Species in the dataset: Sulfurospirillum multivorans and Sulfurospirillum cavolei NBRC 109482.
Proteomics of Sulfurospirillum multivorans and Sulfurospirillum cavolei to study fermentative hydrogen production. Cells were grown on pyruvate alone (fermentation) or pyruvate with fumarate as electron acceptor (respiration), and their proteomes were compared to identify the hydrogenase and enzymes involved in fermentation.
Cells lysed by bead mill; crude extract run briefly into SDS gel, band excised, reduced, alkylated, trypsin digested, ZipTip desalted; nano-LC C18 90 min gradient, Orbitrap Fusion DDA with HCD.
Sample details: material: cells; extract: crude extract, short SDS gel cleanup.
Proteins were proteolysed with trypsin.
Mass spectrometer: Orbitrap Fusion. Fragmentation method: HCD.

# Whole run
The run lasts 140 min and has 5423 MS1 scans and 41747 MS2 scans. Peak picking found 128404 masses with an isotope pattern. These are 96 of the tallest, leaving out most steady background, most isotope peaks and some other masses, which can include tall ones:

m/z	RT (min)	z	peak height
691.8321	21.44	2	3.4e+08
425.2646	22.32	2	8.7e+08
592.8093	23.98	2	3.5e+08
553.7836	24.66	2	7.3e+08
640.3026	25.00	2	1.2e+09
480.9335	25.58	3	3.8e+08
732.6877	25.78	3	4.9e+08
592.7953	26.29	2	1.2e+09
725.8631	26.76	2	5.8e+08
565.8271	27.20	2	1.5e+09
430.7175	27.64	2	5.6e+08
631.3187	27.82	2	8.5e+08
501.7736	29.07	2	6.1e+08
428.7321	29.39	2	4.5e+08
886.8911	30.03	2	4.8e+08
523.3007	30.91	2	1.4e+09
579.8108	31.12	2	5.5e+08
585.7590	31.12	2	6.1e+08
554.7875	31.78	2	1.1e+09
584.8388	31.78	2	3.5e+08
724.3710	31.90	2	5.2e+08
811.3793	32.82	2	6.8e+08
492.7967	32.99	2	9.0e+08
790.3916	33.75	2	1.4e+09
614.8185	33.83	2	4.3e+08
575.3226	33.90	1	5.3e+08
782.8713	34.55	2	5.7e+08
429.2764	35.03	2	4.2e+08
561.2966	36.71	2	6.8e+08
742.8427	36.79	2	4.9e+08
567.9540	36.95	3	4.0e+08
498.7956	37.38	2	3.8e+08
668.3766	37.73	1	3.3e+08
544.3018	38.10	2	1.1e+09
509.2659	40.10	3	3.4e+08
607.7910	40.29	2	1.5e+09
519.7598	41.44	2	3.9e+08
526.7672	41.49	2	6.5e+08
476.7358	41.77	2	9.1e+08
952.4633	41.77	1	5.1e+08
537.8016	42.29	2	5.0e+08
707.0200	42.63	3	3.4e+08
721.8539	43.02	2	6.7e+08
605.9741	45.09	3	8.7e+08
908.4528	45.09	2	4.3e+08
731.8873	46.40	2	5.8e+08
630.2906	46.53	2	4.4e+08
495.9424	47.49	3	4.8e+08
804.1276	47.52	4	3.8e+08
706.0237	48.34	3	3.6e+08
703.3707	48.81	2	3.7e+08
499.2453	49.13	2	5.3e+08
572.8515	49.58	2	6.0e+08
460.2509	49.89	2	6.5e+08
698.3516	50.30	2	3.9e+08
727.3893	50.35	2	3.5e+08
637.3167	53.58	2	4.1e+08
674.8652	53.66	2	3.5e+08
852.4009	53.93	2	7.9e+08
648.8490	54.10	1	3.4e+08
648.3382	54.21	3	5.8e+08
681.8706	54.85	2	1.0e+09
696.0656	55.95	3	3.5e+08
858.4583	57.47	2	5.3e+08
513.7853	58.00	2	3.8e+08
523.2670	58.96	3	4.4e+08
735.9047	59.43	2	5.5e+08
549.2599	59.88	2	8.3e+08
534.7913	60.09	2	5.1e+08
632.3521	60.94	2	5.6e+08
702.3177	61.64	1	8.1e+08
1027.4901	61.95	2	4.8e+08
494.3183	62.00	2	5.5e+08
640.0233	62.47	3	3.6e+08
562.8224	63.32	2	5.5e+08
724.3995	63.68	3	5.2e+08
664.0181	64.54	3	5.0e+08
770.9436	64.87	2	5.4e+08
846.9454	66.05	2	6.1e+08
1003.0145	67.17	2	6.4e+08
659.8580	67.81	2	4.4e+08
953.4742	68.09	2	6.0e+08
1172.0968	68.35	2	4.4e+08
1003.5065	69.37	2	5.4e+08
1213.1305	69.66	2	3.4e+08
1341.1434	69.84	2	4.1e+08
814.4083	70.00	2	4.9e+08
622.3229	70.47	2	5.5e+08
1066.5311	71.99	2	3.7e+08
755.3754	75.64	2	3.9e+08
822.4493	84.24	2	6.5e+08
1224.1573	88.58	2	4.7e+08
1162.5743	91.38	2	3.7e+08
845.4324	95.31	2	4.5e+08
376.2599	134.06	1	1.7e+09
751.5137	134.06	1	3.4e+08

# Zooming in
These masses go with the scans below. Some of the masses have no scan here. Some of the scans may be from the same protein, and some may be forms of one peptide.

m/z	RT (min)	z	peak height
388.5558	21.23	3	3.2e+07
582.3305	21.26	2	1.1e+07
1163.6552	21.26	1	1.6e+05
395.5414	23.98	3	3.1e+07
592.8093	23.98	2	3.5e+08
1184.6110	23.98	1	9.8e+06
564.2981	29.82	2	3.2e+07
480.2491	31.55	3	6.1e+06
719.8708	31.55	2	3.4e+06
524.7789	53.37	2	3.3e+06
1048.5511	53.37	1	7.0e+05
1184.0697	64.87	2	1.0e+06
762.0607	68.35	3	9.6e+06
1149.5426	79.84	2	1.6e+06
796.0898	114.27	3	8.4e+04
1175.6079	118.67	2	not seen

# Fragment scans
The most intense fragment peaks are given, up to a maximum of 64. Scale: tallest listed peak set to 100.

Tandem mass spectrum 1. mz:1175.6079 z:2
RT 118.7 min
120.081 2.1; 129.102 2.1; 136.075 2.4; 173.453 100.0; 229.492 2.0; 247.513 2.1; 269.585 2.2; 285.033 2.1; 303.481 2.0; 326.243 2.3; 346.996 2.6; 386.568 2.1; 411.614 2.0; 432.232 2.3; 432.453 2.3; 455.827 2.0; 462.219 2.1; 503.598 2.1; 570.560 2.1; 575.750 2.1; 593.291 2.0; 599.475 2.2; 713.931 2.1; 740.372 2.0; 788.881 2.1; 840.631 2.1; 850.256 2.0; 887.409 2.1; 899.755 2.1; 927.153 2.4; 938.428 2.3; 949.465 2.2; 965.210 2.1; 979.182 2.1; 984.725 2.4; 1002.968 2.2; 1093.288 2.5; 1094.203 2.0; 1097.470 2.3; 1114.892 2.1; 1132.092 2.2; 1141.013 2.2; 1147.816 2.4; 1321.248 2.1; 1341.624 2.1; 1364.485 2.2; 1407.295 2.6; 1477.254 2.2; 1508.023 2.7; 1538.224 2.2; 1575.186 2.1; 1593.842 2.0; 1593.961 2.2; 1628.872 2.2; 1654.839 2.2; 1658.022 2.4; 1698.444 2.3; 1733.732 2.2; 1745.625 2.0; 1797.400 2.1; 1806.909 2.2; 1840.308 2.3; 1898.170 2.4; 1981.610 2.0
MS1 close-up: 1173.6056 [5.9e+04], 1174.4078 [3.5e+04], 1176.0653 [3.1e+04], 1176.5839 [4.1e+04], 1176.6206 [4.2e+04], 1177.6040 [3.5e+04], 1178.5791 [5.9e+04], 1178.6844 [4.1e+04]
Likeliest peptide: no peptide assigned

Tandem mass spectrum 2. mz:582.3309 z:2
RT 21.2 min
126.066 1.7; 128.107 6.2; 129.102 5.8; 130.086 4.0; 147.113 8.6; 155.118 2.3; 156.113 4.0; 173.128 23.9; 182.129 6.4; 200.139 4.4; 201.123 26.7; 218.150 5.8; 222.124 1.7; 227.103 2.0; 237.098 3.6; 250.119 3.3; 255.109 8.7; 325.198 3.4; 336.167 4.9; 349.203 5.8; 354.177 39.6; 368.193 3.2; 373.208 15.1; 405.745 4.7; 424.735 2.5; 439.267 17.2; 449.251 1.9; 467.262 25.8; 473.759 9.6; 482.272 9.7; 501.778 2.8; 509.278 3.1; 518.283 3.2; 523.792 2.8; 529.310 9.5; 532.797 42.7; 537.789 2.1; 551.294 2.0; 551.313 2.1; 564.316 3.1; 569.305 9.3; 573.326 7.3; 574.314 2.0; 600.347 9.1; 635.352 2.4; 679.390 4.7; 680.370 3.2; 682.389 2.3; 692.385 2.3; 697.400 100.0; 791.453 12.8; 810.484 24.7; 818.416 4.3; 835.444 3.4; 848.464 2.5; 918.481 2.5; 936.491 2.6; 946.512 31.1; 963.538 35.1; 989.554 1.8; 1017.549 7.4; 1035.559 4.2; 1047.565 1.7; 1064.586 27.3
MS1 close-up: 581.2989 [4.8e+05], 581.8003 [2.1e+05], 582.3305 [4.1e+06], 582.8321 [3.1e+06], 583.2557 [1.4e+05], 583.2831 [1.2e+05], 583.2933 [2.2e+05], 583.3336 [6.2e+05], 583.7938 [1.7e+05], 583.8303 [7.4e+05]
Likeliest peptide: VTH[+15.9949]LPARPEK (confidence 0.90)
Interpreted peaks: [(697.400, "y6"), (532.797, "y9 2+"), (354.177, "b3"), (963.538, "y8"), (946.512, "y8-NH3"), (1064.586, "y9"), (201.123, "b2"), (467.262, "b4"), (810.484, "y7"), (173.128, "a2"), (439.267, "a4"), (373.208, "y3"), (791.453, "b7"), (482.272, "y8 2+"), (473.759, "y8-NH3 2+"), (529.310, "y4"), (600.347, "y5"), (255.109, "int(TH[+15.9949])"), (147.113, "y1"), (1017.549, "b9"), (573.326, "precursor-H2O 2+"), (129.102, "y1-H2O"), (349.203, "y6 2+"), (336.167, "b3-H2O"), (679.390, "y6-H2O"), (405.745, "y7 2+"), (130.086, "y1-NH3"), (237.098, "int(TH[+15.9949]-H2O)"), (325.198, "int(PAR)"), (368.193, "int(TH[+15.9949]L)"), (680.370, "y6-NH3"), (509.278, "b9 2+"), (564.316, "b5"), (523.792, "y9-H2O 2+"), (635.352, "b6"), (551.294, "int(PARPE)"), (227.103, "int(PE)"), (449.251, "b4-H2O"), (989.554, "a9"), (1047.565, "y9-NH3")]

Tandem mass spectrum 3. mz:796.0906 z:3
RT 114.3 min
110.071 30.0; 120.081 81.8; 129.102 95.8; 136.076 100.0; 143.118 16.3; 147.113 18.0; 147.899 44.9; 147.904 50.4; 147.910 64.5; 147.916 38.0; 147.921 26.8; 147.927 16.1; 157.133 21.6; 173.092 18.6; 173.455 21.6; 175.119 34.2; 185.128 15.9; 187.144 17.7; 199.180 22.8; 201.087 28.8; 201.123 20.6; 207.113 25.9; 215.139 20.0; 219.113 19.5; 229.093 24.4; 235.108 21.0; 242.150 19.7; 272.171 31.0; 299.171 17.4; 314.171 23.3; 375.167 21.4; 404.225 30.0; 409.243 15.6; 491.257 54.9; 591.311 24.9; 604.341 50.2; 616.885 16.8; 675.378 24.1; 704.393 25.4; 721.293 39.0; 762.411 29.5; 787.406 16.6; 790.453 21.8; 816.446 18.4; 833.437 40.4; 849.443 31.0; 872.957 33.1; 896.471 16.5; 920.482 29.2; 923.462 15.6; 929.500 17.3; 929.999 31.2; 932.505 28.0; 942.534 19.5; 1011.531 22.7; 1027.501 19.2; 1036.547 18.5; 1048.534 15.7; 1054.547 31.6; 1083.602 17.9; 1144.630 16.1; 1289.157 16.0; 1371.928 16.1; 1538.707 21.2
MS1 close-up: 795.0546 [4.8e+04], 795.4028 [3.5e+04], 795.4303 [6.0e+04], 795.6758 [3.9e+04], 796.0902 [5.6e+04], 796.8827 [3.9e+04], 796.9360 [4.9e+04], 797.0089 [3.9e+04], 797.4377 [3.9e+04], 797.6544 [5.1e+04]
Likeliest peptide: unidentified

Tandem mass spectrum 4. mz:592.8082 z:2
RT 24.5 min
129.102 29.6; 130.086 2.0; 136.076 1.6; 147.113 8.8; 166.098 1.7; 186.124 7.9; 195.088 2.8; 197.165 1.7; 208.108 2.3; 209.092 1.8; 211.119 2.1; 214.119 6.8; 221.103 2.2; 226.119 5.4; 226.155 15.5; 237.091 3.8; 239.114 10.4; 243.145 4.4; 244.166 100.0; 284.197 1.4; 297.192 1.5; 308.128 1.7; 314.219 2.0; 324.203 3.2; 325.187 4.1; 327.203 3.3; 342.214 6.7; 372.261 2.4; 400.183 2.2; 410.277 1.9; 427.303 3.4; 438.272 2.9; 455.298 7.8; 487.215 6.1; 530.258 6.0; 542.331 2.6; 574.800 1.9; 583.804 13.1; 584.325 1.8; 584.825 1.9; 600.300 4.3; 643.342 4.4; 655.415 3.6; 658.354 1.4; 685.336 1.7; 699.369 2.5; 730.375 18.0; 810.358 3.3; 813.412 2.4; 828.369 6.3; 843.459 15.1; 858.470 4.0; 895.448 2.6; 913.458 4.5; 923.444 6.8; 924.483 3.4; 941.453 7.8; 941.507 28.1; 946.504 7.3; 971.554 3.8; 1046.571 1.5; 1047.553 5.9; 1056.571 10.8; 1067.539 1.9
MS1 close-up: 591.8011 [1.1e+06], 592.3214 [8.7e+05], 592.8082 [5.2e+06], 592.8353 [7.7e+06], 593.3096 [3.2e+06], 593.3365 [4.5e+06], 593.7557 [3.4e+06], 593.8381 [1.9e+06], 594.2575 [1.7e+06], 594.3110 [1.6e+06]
Likeliest peptide: HTTLTGC[+57.0215]GIPK (confidence 0.99)
Interpreted peaks: [(244.166, "y2"), (129.102, "y1-H2O"), (226.155, "y2-H2O"), (583.804, "precursor-H2O 2+"), (239.114, "b2"), (147.113, "y1"), (941.453, "b9"), (946.504, "y9"), (923.444, "b9-H2O"), (828.369, "b8"), (1047.553, "y10"), (913.458, "a9"), (810.358, "b8-H2O"), (221.103, "b2-H2O"), (211.119, "a2"), (130.086, "y1-NH3")]
Apparently also in the isolation window: KNVISLGNDPK [z=2] - b2 243.145, b3 342.214, b4 455.298, y5 530.258, b5 542.331, y6 643.342, b6 655.415, y7 730.375, y8 843.459, b9 941.507, y10 1056.571

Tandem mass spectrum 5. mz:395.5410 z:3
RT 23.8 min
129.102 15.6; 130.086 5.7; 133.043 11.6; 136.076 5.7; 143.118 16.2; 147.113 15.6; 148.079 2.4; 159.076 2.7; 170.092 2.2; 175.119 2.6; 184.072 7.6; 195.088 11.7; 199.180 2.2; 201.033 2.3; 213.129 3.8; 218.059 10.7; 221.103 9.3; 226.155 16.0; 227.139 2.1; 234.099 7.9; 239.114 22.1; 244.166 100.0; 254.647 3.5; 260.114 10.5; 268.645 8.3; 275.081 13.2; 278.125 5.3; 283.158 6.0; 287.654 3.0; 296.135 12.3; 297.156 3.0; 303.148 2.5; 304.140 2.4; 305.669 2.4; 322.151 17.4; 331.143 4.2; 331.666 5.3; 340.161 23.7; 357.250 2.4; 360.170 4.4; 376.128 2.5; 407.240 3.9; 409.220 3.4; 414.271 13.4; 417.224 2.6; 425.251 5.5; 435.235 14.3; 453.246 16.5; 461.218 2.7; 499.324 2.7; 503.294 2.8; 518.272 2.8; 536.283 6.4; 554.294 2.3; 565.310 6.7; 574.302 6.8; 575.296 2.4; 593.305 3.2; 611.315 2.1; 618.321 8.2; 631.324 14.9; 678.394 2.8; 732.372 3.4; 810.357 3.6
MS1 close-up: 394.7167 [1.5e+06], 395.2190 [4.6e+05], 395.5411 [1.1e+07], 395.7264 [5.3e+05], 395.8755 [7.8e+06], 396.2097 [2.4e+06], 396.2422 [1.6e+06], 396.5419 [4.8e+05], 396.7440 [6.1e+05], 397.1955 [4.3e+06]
Same neutral mass as scan 4, in a different charge state. Shared peaks include that scan's b2, y1 and y2.
Likeliest peptide: HTTLTGC[+57.0215]GIPK (confidence 0.99)
Interpreted peaks: [(244.166, "y2"), (340.161, "b3"), (239.114, "b2"), (322.151, "b3-H2O"), (453.246, "b4"), (226.155, "y2-H2O"), (147.113, "y1"), (129.102, "y1-H2O"), (631.324, "y6"), (435.235, "b4-H2O"), (414.271, "y4"), (275.081, "int(GC[+57.0215]G)"), (133.043, "Imm-C(cam)"), (218.059, "int(GC[+57.0215])"), (221.103, "b2-H2O"), (268.645, "b5-H2O 2+"), (574.302, "y5"), (536.283, "b5-H2O"), (130.086, "y1-NH3"), (425.251, "a4"), (331.143, "int(C[+57.0215]GI)"), (810.357, "b8-H2O"), (732.372, "y7"), (593.305, "b6-H2O"), (297.156, "b6-H2O 2+"), (287.654, "y5 2+"), (159.076, "int(TG)"), (376.128, "int(TGC[+57.0215]G)"), (357.250, "y3"), (554.294, "b5"), (611.315, "b6"), (227.139, "y2-NH3")]

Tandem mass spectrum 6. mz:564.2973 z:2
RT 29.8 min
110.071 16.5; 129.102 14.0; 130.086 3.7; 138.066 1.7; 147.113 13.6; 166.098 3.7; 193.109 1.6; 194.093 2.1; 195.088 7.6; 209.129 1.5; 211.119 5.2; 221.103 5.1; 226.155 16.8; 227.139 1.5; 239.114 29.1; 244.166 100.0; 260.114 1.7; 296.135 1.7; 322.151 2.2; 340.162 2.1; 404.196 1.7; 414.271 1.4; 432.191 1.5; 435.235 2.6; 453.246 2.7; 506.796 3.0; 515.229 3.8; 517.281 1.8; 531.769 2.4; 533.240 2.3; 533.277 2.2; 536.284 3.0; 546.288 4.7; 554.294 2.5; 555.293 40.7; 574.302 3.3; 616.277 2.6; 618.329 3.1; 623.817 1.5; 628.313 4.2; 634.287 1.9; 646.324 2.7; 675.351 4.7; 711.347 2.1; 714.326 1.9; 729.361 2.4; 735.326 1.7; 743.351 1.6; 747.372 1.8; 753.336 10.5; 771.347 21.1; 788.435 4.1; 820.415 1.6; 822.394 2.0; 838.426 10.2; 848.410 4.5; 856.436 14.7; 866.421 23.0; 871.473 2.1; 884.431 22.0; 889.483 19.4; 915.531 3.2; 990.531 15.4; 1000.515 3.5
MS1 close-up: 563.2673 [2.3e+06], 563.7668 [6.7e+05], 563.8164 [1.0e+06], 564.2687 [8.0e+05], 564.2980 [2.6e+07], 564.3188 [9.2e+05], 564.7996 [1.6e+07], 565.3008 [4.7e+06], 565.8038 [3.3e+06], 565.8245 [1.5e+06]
Relative to scan 5, the neutral mass is about 57.02 Da lighter. Shared peaks include scan 5's b2, b3, b4, b5, y1, y2 and y4. Moved by the same mass: that scan's y5 to 517.281, y6 to 574.302, y7 to 675.351.
Likeliest peptide: HTTLTGCGIPK (confidence 0.99)
Interpreted peaks: [(244.166, "y2"), (555.293, "precursor-H2O 2+"), (239.114, "b2"), (866.421, "b9-H2O"), (884.431, "b9"), (771.347, "b8"), (889.483, "y9"), (226.155, "y2-H2O"), (110.071, "Imm-H"), (990.531, "y10"), (856.436, "a9"), (129.102, "y1-H2O"), (147.113, "y1"), (753.336, "b8-H2O"), (211.119, "a2"), (221.103, "b2-H2O"), (675.351, "y7"), (788.435, "y8"), (130.086, "y1-NH3"), (574.302, "y6"), (536.284, "b5-H2O"), (453.246, "b4"), (435.235, "b4-H2O"), (554.294, "b5"), (322.151, "b3-H2O"), (340.162, "b3"), (871.473, "y9-H2O"), (714.326, "b7"), (517.281, "y5"), (743.351, "a8"), (227.139, "y2-NH3"), (414.271, "y4")]

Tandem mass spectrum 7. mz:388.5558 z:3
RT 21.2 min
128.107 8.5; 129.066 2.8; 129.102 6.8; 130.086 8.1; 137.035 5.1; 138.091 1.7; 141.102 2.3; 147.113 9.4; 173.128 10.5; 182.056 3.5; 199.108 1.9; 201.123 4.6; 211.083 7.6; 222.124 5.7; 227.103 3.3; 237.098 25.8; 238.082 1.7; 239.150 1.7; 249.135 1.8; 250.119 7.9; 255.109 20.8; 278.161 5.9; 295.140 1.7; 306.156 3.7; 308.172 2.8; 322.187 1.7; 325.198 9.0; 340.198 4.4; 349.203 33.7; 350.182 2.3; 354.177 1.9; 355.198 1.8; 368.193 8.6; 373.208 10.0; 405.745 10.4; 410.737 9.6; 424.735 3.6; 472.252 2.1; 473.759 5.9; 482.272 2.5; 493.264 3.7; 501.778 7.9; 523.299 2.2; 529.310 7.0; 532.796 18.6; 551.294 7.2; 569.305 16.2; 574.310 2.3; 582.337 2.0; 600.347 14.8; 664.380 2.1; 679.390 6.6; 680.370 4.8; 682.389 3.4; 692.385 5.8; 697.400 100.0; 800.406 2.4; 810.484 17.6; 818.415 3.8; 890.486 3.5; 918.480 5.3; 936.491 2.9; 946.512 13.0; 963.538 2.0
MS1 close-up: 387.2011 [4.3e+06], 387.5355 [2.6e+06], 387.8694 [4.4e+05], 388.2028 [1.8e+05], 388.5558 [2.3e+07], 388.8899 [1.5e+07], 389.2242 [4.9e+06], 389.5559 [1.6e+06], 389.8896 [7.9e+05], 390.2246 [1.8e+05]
The same neutral mass as scan 2, at another charge and at about the same time. Recurring here: that scan's y5, y6, y6 2+, y7, y7 2+, y8, y8 2+ and y9 2+.
Likeliest peptide: VTH[+15.9949]LPARPEK (confidence 0.90)
Interpreted peaks: [(697.400, "y6"), (349.203, "y6 2+"), (237.098, "int(TH[+15.9949]-H2O)"), (255.109, "int(TH[+15.9949])"), (532.796, "y9 2+"), (810.484, "y7"), (600.347, "y5"), (946.512, "y8-NH3"), (173.128, "a2"), (405.745, "y7 2+"), (373.208, "y3"), (147.113, "y1"), (325.198, "int(PAR)"), (368.193, "int(TH[+15.9949]L)"), (130.086, "y1-NH3"), (551.294, "int(PARPE)"), (529.310, "y4"), (129.102, "y1-H2O"), (679.390, "y6-H2O"), (473.759, "y8-NH3 2+"), (680.370, "y6-NH3"), (201.123, "b2"), (340.198, "y6-H2O 2+"), (227.103, "int(PE)"), (482.272, "y8 2+"), (350.182, "int(TH[+15.9949]L-H2O)"), (582.337, "y5-H2O"), (963.538, "y8"), (354.177, "b3"), (199.108, "int(PE-CO)"), (355.198, "y3-H2O")]

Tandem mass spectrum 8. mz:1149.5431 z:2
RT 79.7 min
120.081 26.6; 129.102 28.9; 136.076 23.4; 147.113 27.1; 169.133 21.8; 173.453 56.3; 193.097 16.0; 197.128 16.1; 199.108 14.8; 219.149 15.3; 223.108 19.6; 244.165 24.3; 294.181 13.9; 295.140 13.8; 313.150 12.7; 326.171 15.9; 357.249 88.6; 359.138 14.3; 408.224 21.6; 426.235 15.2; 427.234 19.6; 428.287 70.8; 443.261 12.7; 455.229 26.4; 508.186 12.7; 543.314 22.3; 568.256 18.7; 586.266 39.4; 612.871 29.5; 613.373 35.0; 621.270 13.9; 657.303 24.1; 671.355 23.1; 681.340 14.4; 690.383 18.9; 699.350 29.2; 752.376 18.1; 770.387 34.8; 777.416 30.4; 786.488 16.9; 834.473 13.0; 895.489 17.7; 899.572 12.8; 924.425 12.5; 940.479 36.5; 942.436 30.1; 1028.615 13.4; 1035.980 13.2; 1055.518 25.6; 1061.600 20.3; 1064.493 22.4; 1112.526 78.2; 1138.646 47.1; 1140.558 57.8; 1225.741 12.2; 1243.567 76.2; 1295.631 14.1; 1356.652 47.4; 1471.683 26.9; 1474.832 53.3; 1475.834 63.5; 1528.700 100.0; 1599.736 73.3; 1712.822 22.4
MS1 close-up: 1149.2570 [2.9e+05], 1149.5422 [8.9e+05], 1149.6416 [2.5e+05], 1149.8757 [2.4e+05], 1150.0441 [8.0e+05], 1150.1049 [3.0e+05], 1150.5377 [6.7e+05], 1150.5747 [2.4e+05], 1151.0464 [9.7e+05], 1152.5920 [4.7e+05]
Likeliest peptide: LGGPTC[+57.0215]LAGDIMGDYSFDAPLK (confidence 0.99)
Interpreted peaks: [(1528.700, "y14"), (357.249, "y3"), (1112.526, "y10"), (1599.736, "y15"), (428.287, "y4"), (1356.652, "y12"), (586.266, "b6"), (940.479, "y8"), (770.387, "b8"), (777.416, "y7"), (942.436, "b10"), (699.350, "b7"), (129.102, "y1-H2O"), (147.113, "y1"), (1471.683, "y13"), (120.081, "Imm-F"), (1055.518, "b11"), (136.076, "Imm-Y"), (671.355, "a7"), (1064.493, "y20 2+"), (1712.822, "y16"), (543.314, "y5"), (408.224, "b5-H2O"), (690.383, "y6"), (568.256, "b6-H2O"), (752.376, "b8-H2O"), (426.235, "b5"), (199.108, "int(PT)"), (681.340, "b7-H2O"), (359.138, "int(PTC[+57.0215])"), (1035.980, "y19 2+"), (313.150, "int(GGPT)"), (924.425, "b10-H2O")]

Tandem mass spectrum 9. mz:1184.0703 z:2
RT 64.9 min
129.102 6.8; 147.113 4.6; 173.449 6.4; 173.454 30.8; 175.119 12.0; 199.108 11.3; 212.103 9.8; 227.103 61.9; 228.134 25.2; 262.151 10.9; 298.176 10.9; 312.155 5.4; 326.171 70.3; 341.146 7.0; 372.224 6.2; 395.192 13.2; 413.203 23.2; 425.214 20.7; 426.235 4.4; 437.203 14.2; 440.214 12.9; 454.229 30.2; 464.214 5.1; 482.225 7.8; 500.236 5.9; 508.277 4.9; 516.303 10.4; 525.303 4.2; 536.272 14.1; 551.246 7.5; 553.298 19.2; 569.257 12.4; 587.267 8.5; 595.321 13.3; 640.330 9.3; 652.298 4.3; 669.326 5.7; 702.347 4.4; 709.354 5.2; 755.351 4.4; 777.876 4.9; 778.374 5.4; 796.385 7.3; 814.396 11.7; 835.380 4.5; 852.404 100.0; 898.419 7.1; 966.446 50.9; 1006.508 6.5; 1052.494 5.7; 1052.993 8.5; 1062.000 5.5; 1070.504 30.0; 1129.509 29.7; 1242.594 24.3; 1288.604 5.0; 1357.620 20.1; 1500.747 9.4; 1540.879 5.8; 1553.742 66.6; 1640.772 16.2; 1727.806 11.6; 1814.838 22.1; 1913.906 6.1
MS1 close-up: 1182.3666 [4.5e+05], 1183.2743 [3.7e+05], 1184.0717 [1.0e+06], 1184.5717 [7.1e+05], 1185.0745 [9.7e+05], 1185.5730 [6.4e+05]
Likeliest peptide: LNPEVSSSPVDLYNPC[+57.0215]GLYSR (confidence 0.99)
Interpreted peaks: [(852.404, "y7"), (326.171, "int(PEV)"), (1553.742, "y13"), (227.103, "int(PE)"), (966.446, "y8"), (454.229, "b4"), (1070.504, "y19 2+"), (1129.509, "y9"), (228.134, "b2"), (1242.594, "y10"), (413.203, "int(PEVS)"), (1814.838, "y16"), (425.214, "y3"), (1357.620, "y11"), (553.298, "b5"), (1640.772, "y14"), (437.203, "b4-NH3"), (536.272, "b5-NH3"), (595.321, "y5"), (440.214, "int(NPEV)"), (175.119, "y1"), (814.396, "b8"), (1727.806, "y15"), (199.108, "int(PE-CO)"), (262.151, "y2"), (212.103, "int(NP)"), (640.330, "b6"), (587.267, "int(PEVSSS)"), (796.385, "b8-H2O"), (341.146, "int(NPE)"), (1913.906, "y17"), (500.236, "int(PEVSS)"), (1062.000, "y19-NH3 2+"), (312.155, "int(PVD)"), (709.354, "b7-H2O"), (835.380, "y7-NH3"), (755.351, "y6"), (426.235, "a4"), (702.347, "int(PVDLYN)"), (525.303, "a5")]

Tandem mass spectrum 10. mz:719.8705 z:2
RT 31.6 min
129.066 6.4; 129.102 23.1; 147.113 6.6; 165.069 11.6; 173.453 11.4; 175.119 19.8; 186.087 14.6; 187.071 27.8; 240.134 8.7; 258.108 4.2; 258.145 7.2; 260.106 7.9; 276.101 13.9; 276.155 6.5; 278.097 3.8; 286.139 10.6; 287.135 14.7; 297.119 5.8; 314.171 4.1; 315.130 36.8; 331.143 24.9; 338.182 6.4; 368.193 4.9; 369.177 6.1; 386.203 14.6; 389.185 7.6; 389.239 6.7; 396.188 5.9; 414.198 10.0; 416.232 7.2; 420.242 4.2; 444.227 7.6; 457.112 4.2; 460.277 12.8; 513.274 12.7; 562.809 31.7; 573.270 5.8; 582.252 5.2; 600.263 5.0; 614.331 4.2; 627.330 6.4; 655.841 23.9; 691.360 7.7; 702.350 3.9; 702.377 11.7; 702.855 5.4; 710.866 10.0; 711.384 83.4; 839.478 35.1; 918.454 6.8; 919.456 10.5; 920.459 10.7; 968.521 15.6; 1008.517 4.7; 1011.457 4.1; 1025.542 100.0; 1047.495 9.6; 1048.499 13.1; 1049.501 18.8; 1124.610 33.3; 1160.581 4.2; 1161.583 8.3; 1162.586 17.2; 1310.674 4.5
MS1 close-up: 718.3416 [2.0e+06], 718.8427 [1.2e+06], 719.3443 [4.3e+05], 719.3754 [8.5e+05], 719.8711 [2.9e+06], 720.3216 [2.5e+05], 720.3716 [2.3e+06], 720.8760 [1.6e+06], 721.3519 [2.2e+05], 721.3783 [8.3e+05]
Likeliest peptide: GAGEVGEKPYLYR (confidence 0.99)
Interpreted peaks: [(1025.542, "y8"), (711.384, "y5"), (315.130, "b4"), (839.478, "y6"), (1124.610, "y9"), (562.809, "y9 2+"), (187.071, "int(GE)"), (655.841, "y11 2+"), (175.119, "y1"), (968.521, "y7"), (287.135, "a4"), (186.087, "b3"), (386.203, "a5"), (513.274, "y8 2+"), (286.139, "int(GEV)"), (710.866, "precursor-H2O 2+"), (414.198, "b5"), (240.134, "int(EK-H2O)"), (691.360, "y12 2+"), (258.145, "int(EK)"), (129.066, "b2"), (338.182, "y2"), (627.330, "y10 2+"), (396.188, "b5-H2O"), (297.119, "b4-H2O"), (582.252, "b7-H2O"), (600.263, "b7"), (1008.517, "y8-NH3"), (1310.674, "y11"), (420.242, "y6 2+"), (614.331, "y4"), (258.108, "int(AGE)")]
Apparently also in the isolation window: M[+15.9949]QIESEPTELSR [z=2] - b2 276.101, b3 389.185, y6 702.377, y8 918.454, y9 1047.495, y10 1160.581

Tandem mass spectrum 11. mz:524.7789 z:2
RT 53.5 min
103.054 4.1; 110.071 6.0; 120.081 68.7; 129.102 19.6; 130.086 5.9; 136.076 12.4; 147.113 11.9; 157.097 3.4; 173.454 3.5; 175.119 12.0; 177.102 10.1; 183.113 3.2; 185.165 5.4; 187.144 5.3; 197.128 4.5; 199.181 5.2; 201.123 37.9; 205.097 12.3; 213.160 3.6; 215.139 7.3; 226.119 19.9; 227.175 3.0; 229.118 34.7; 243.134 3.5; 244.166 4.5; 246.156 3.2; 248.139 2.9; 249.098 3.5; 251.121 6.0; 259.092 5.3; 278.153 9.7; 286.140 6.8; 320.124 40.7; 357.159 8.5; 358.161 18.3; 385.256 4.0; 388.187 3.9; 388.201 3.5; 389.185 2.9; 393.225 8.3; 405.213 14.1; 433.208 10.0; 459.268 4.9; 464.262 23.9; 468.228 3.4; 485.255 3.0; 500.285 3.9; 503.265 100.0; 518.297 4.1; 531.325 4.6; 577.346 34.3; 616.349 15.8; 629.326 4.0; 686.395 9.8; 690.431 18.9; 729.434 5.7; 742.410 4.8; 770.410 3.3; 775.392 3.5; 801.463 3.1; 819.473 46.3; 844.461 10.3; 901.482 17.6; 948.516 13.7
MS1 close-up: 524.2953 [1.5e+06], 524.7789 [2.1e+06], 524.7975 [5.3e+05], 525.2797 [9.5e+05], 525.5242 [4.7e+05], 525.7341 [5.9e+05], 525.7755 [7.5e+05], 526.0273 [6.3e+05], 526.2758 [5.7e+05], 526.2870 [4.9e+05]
Likeliest peptide: FGDLIPQMK (confidence 0.99)
Interpreted peaks: [(503.265, "y4"), (120.081, "Imm-F"), (320.124, "b3"), (226.119, "int(PQ)"), (129.102, "y1-H2O"), (901.482, "y8"), (616.349, "y5"), (405.213, "a4"), (205.097, "b2"), (147.113, "y1"), (844.461, "y7"), (177.102, "a2"), (433.208, "b4"), (278.153, "y2"), (357.159, "int(PQM)"), (286.140, "int(GDL)"), (130.086, "y1-NH3"), (729.434, "y6"), (199.181, "int(LI-CO)"), (388.201, "y3-H2O"), (485.255, "y4-H2O"), (227.175, "int(LI)"), (389.185, "y3-NH3")]
Apparently also in the isolation window: VEEILAFAR [z=2] - y1 175.119, b2 229.118, y2 246.156, b3 358.161, y3 393.225, y4 464.262, y5 577.346, y6 690.431, y7 819.473, y8 948.516

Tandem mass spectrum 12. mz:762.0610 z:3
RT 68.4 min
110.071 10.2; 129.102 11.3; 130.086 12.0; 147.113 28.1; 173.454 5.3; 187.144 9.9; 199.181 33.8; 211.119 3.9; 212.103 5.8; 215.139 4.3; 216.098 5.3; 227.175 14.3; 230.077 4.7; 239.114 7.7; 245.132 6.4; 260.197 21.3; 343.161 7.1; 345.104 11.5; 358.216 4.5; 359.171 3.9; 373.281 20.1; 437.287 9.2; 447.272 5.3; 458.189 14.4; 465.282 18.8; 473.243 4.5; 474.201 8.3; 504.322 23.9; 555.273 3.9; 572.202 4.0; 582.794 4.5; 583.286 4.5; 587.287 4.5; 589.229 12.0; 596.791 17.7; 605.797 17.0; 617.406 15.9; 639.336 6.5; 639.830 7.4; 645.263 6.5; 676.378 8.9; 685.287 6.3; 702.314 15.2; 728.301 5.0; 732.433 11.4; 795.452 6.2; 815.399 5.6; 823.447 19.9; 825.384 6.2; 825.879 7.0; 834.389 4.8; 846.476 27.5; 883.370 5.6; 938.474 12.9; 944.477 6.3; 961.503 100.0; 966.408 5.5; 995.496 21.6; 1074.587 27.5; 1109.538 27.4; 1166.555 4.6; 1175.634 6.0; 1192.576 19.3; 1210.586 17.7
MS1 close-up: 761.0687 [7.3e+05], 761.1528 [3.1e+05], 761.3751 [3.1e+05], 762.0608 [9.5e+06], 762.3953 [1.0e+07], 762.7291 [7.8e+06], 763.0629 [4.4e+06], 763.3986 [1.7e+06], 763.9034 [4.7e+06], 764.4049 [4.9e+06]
Likeliest peptide: no confident match

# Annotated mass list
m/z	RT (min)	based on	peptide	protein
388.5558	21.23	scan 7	VTH[+15.9949]LPARPEK	Aldehyde oxidoreductase (A0AA86AMD8)
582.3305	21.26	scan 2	VTH[+15.9949]LPARPEK	Aldehyde oxidoreductase (A0AA86AMD8)
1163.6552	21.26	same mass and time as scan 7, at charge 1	VTH[+15.9949]LPARPEK	Aldehyde oxidoreductase (A0AA86AMD8)
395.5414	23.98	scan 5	HTTLTGC[+57.0215]GIPK	Aldehyde oxidoreductase (A0AA86AMD8)
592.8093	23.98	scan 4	HTTLTGC[+57.0215]GIPK	Aldehyde oxidoreductase (A0AA86AMD8)
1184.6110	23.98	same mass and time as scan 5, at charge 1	HTTLTGC[+57.0215]GIPK	Aldehyde oxidoreductase (A0AA86AMD8)
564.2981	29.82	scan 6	HTTLTGCGIPK	Aldehyde oxidoreductase (A0AA86AMD8)
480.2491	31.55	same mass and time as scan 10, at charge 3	GAGEVGEKPYLYR	Carboxynorspermidine/carboxyspermidine decarboxylase (A0AA86APA9)
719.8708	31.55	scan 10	GAGEVGEKPYLYR	Carboxynorspermidine/carboxyspermidine decarboxylase (A0AA86APA9)
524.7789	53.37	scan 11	FGDLIPQMK	Carboxynorspermidine/carboxyspermidine decarboxylase (A0AA86APA9)
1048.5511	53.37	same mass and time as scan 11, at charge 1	FGDLIPQMK	Carboxynorspermidine/carboxyspermidine decarboxylase (A0AA86APA9)
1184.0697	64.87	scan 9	LNPEVSSSPVDLYNPC[+57.0215]GLYSR	Carboxynorspermidine/carboxyspermidine decarboxylase (A0AA86APA9)
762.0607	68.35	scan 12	unassigned	-
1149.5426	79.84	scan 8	LGGPTC[+57.0215]LAGDIMGDYSFDAPLK	Carboxynorspermidine/carboxyspermidine decarboxylase (A0AA86APA9)
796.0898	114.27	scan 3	unassigned	-
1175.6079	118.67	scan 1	unassigned	-

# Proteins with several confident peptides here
- Scans 2, 4, 5, 6 and 7: 2 peptides of Aldehyde oxidoreductase (SMUL_2101, A0AA86AMD8). These scans cover residues 830-840 and 891-900 of its 906 residues.
- Scans 8, 9, 10 and 11: 4 peptides of Carboxynorspermidine/carboxyspermidine decarboxylase (SMUL_2978, A0AA86APA9). These scans cover residues 133-153, 196-204 and 294-328 of its 381 residues.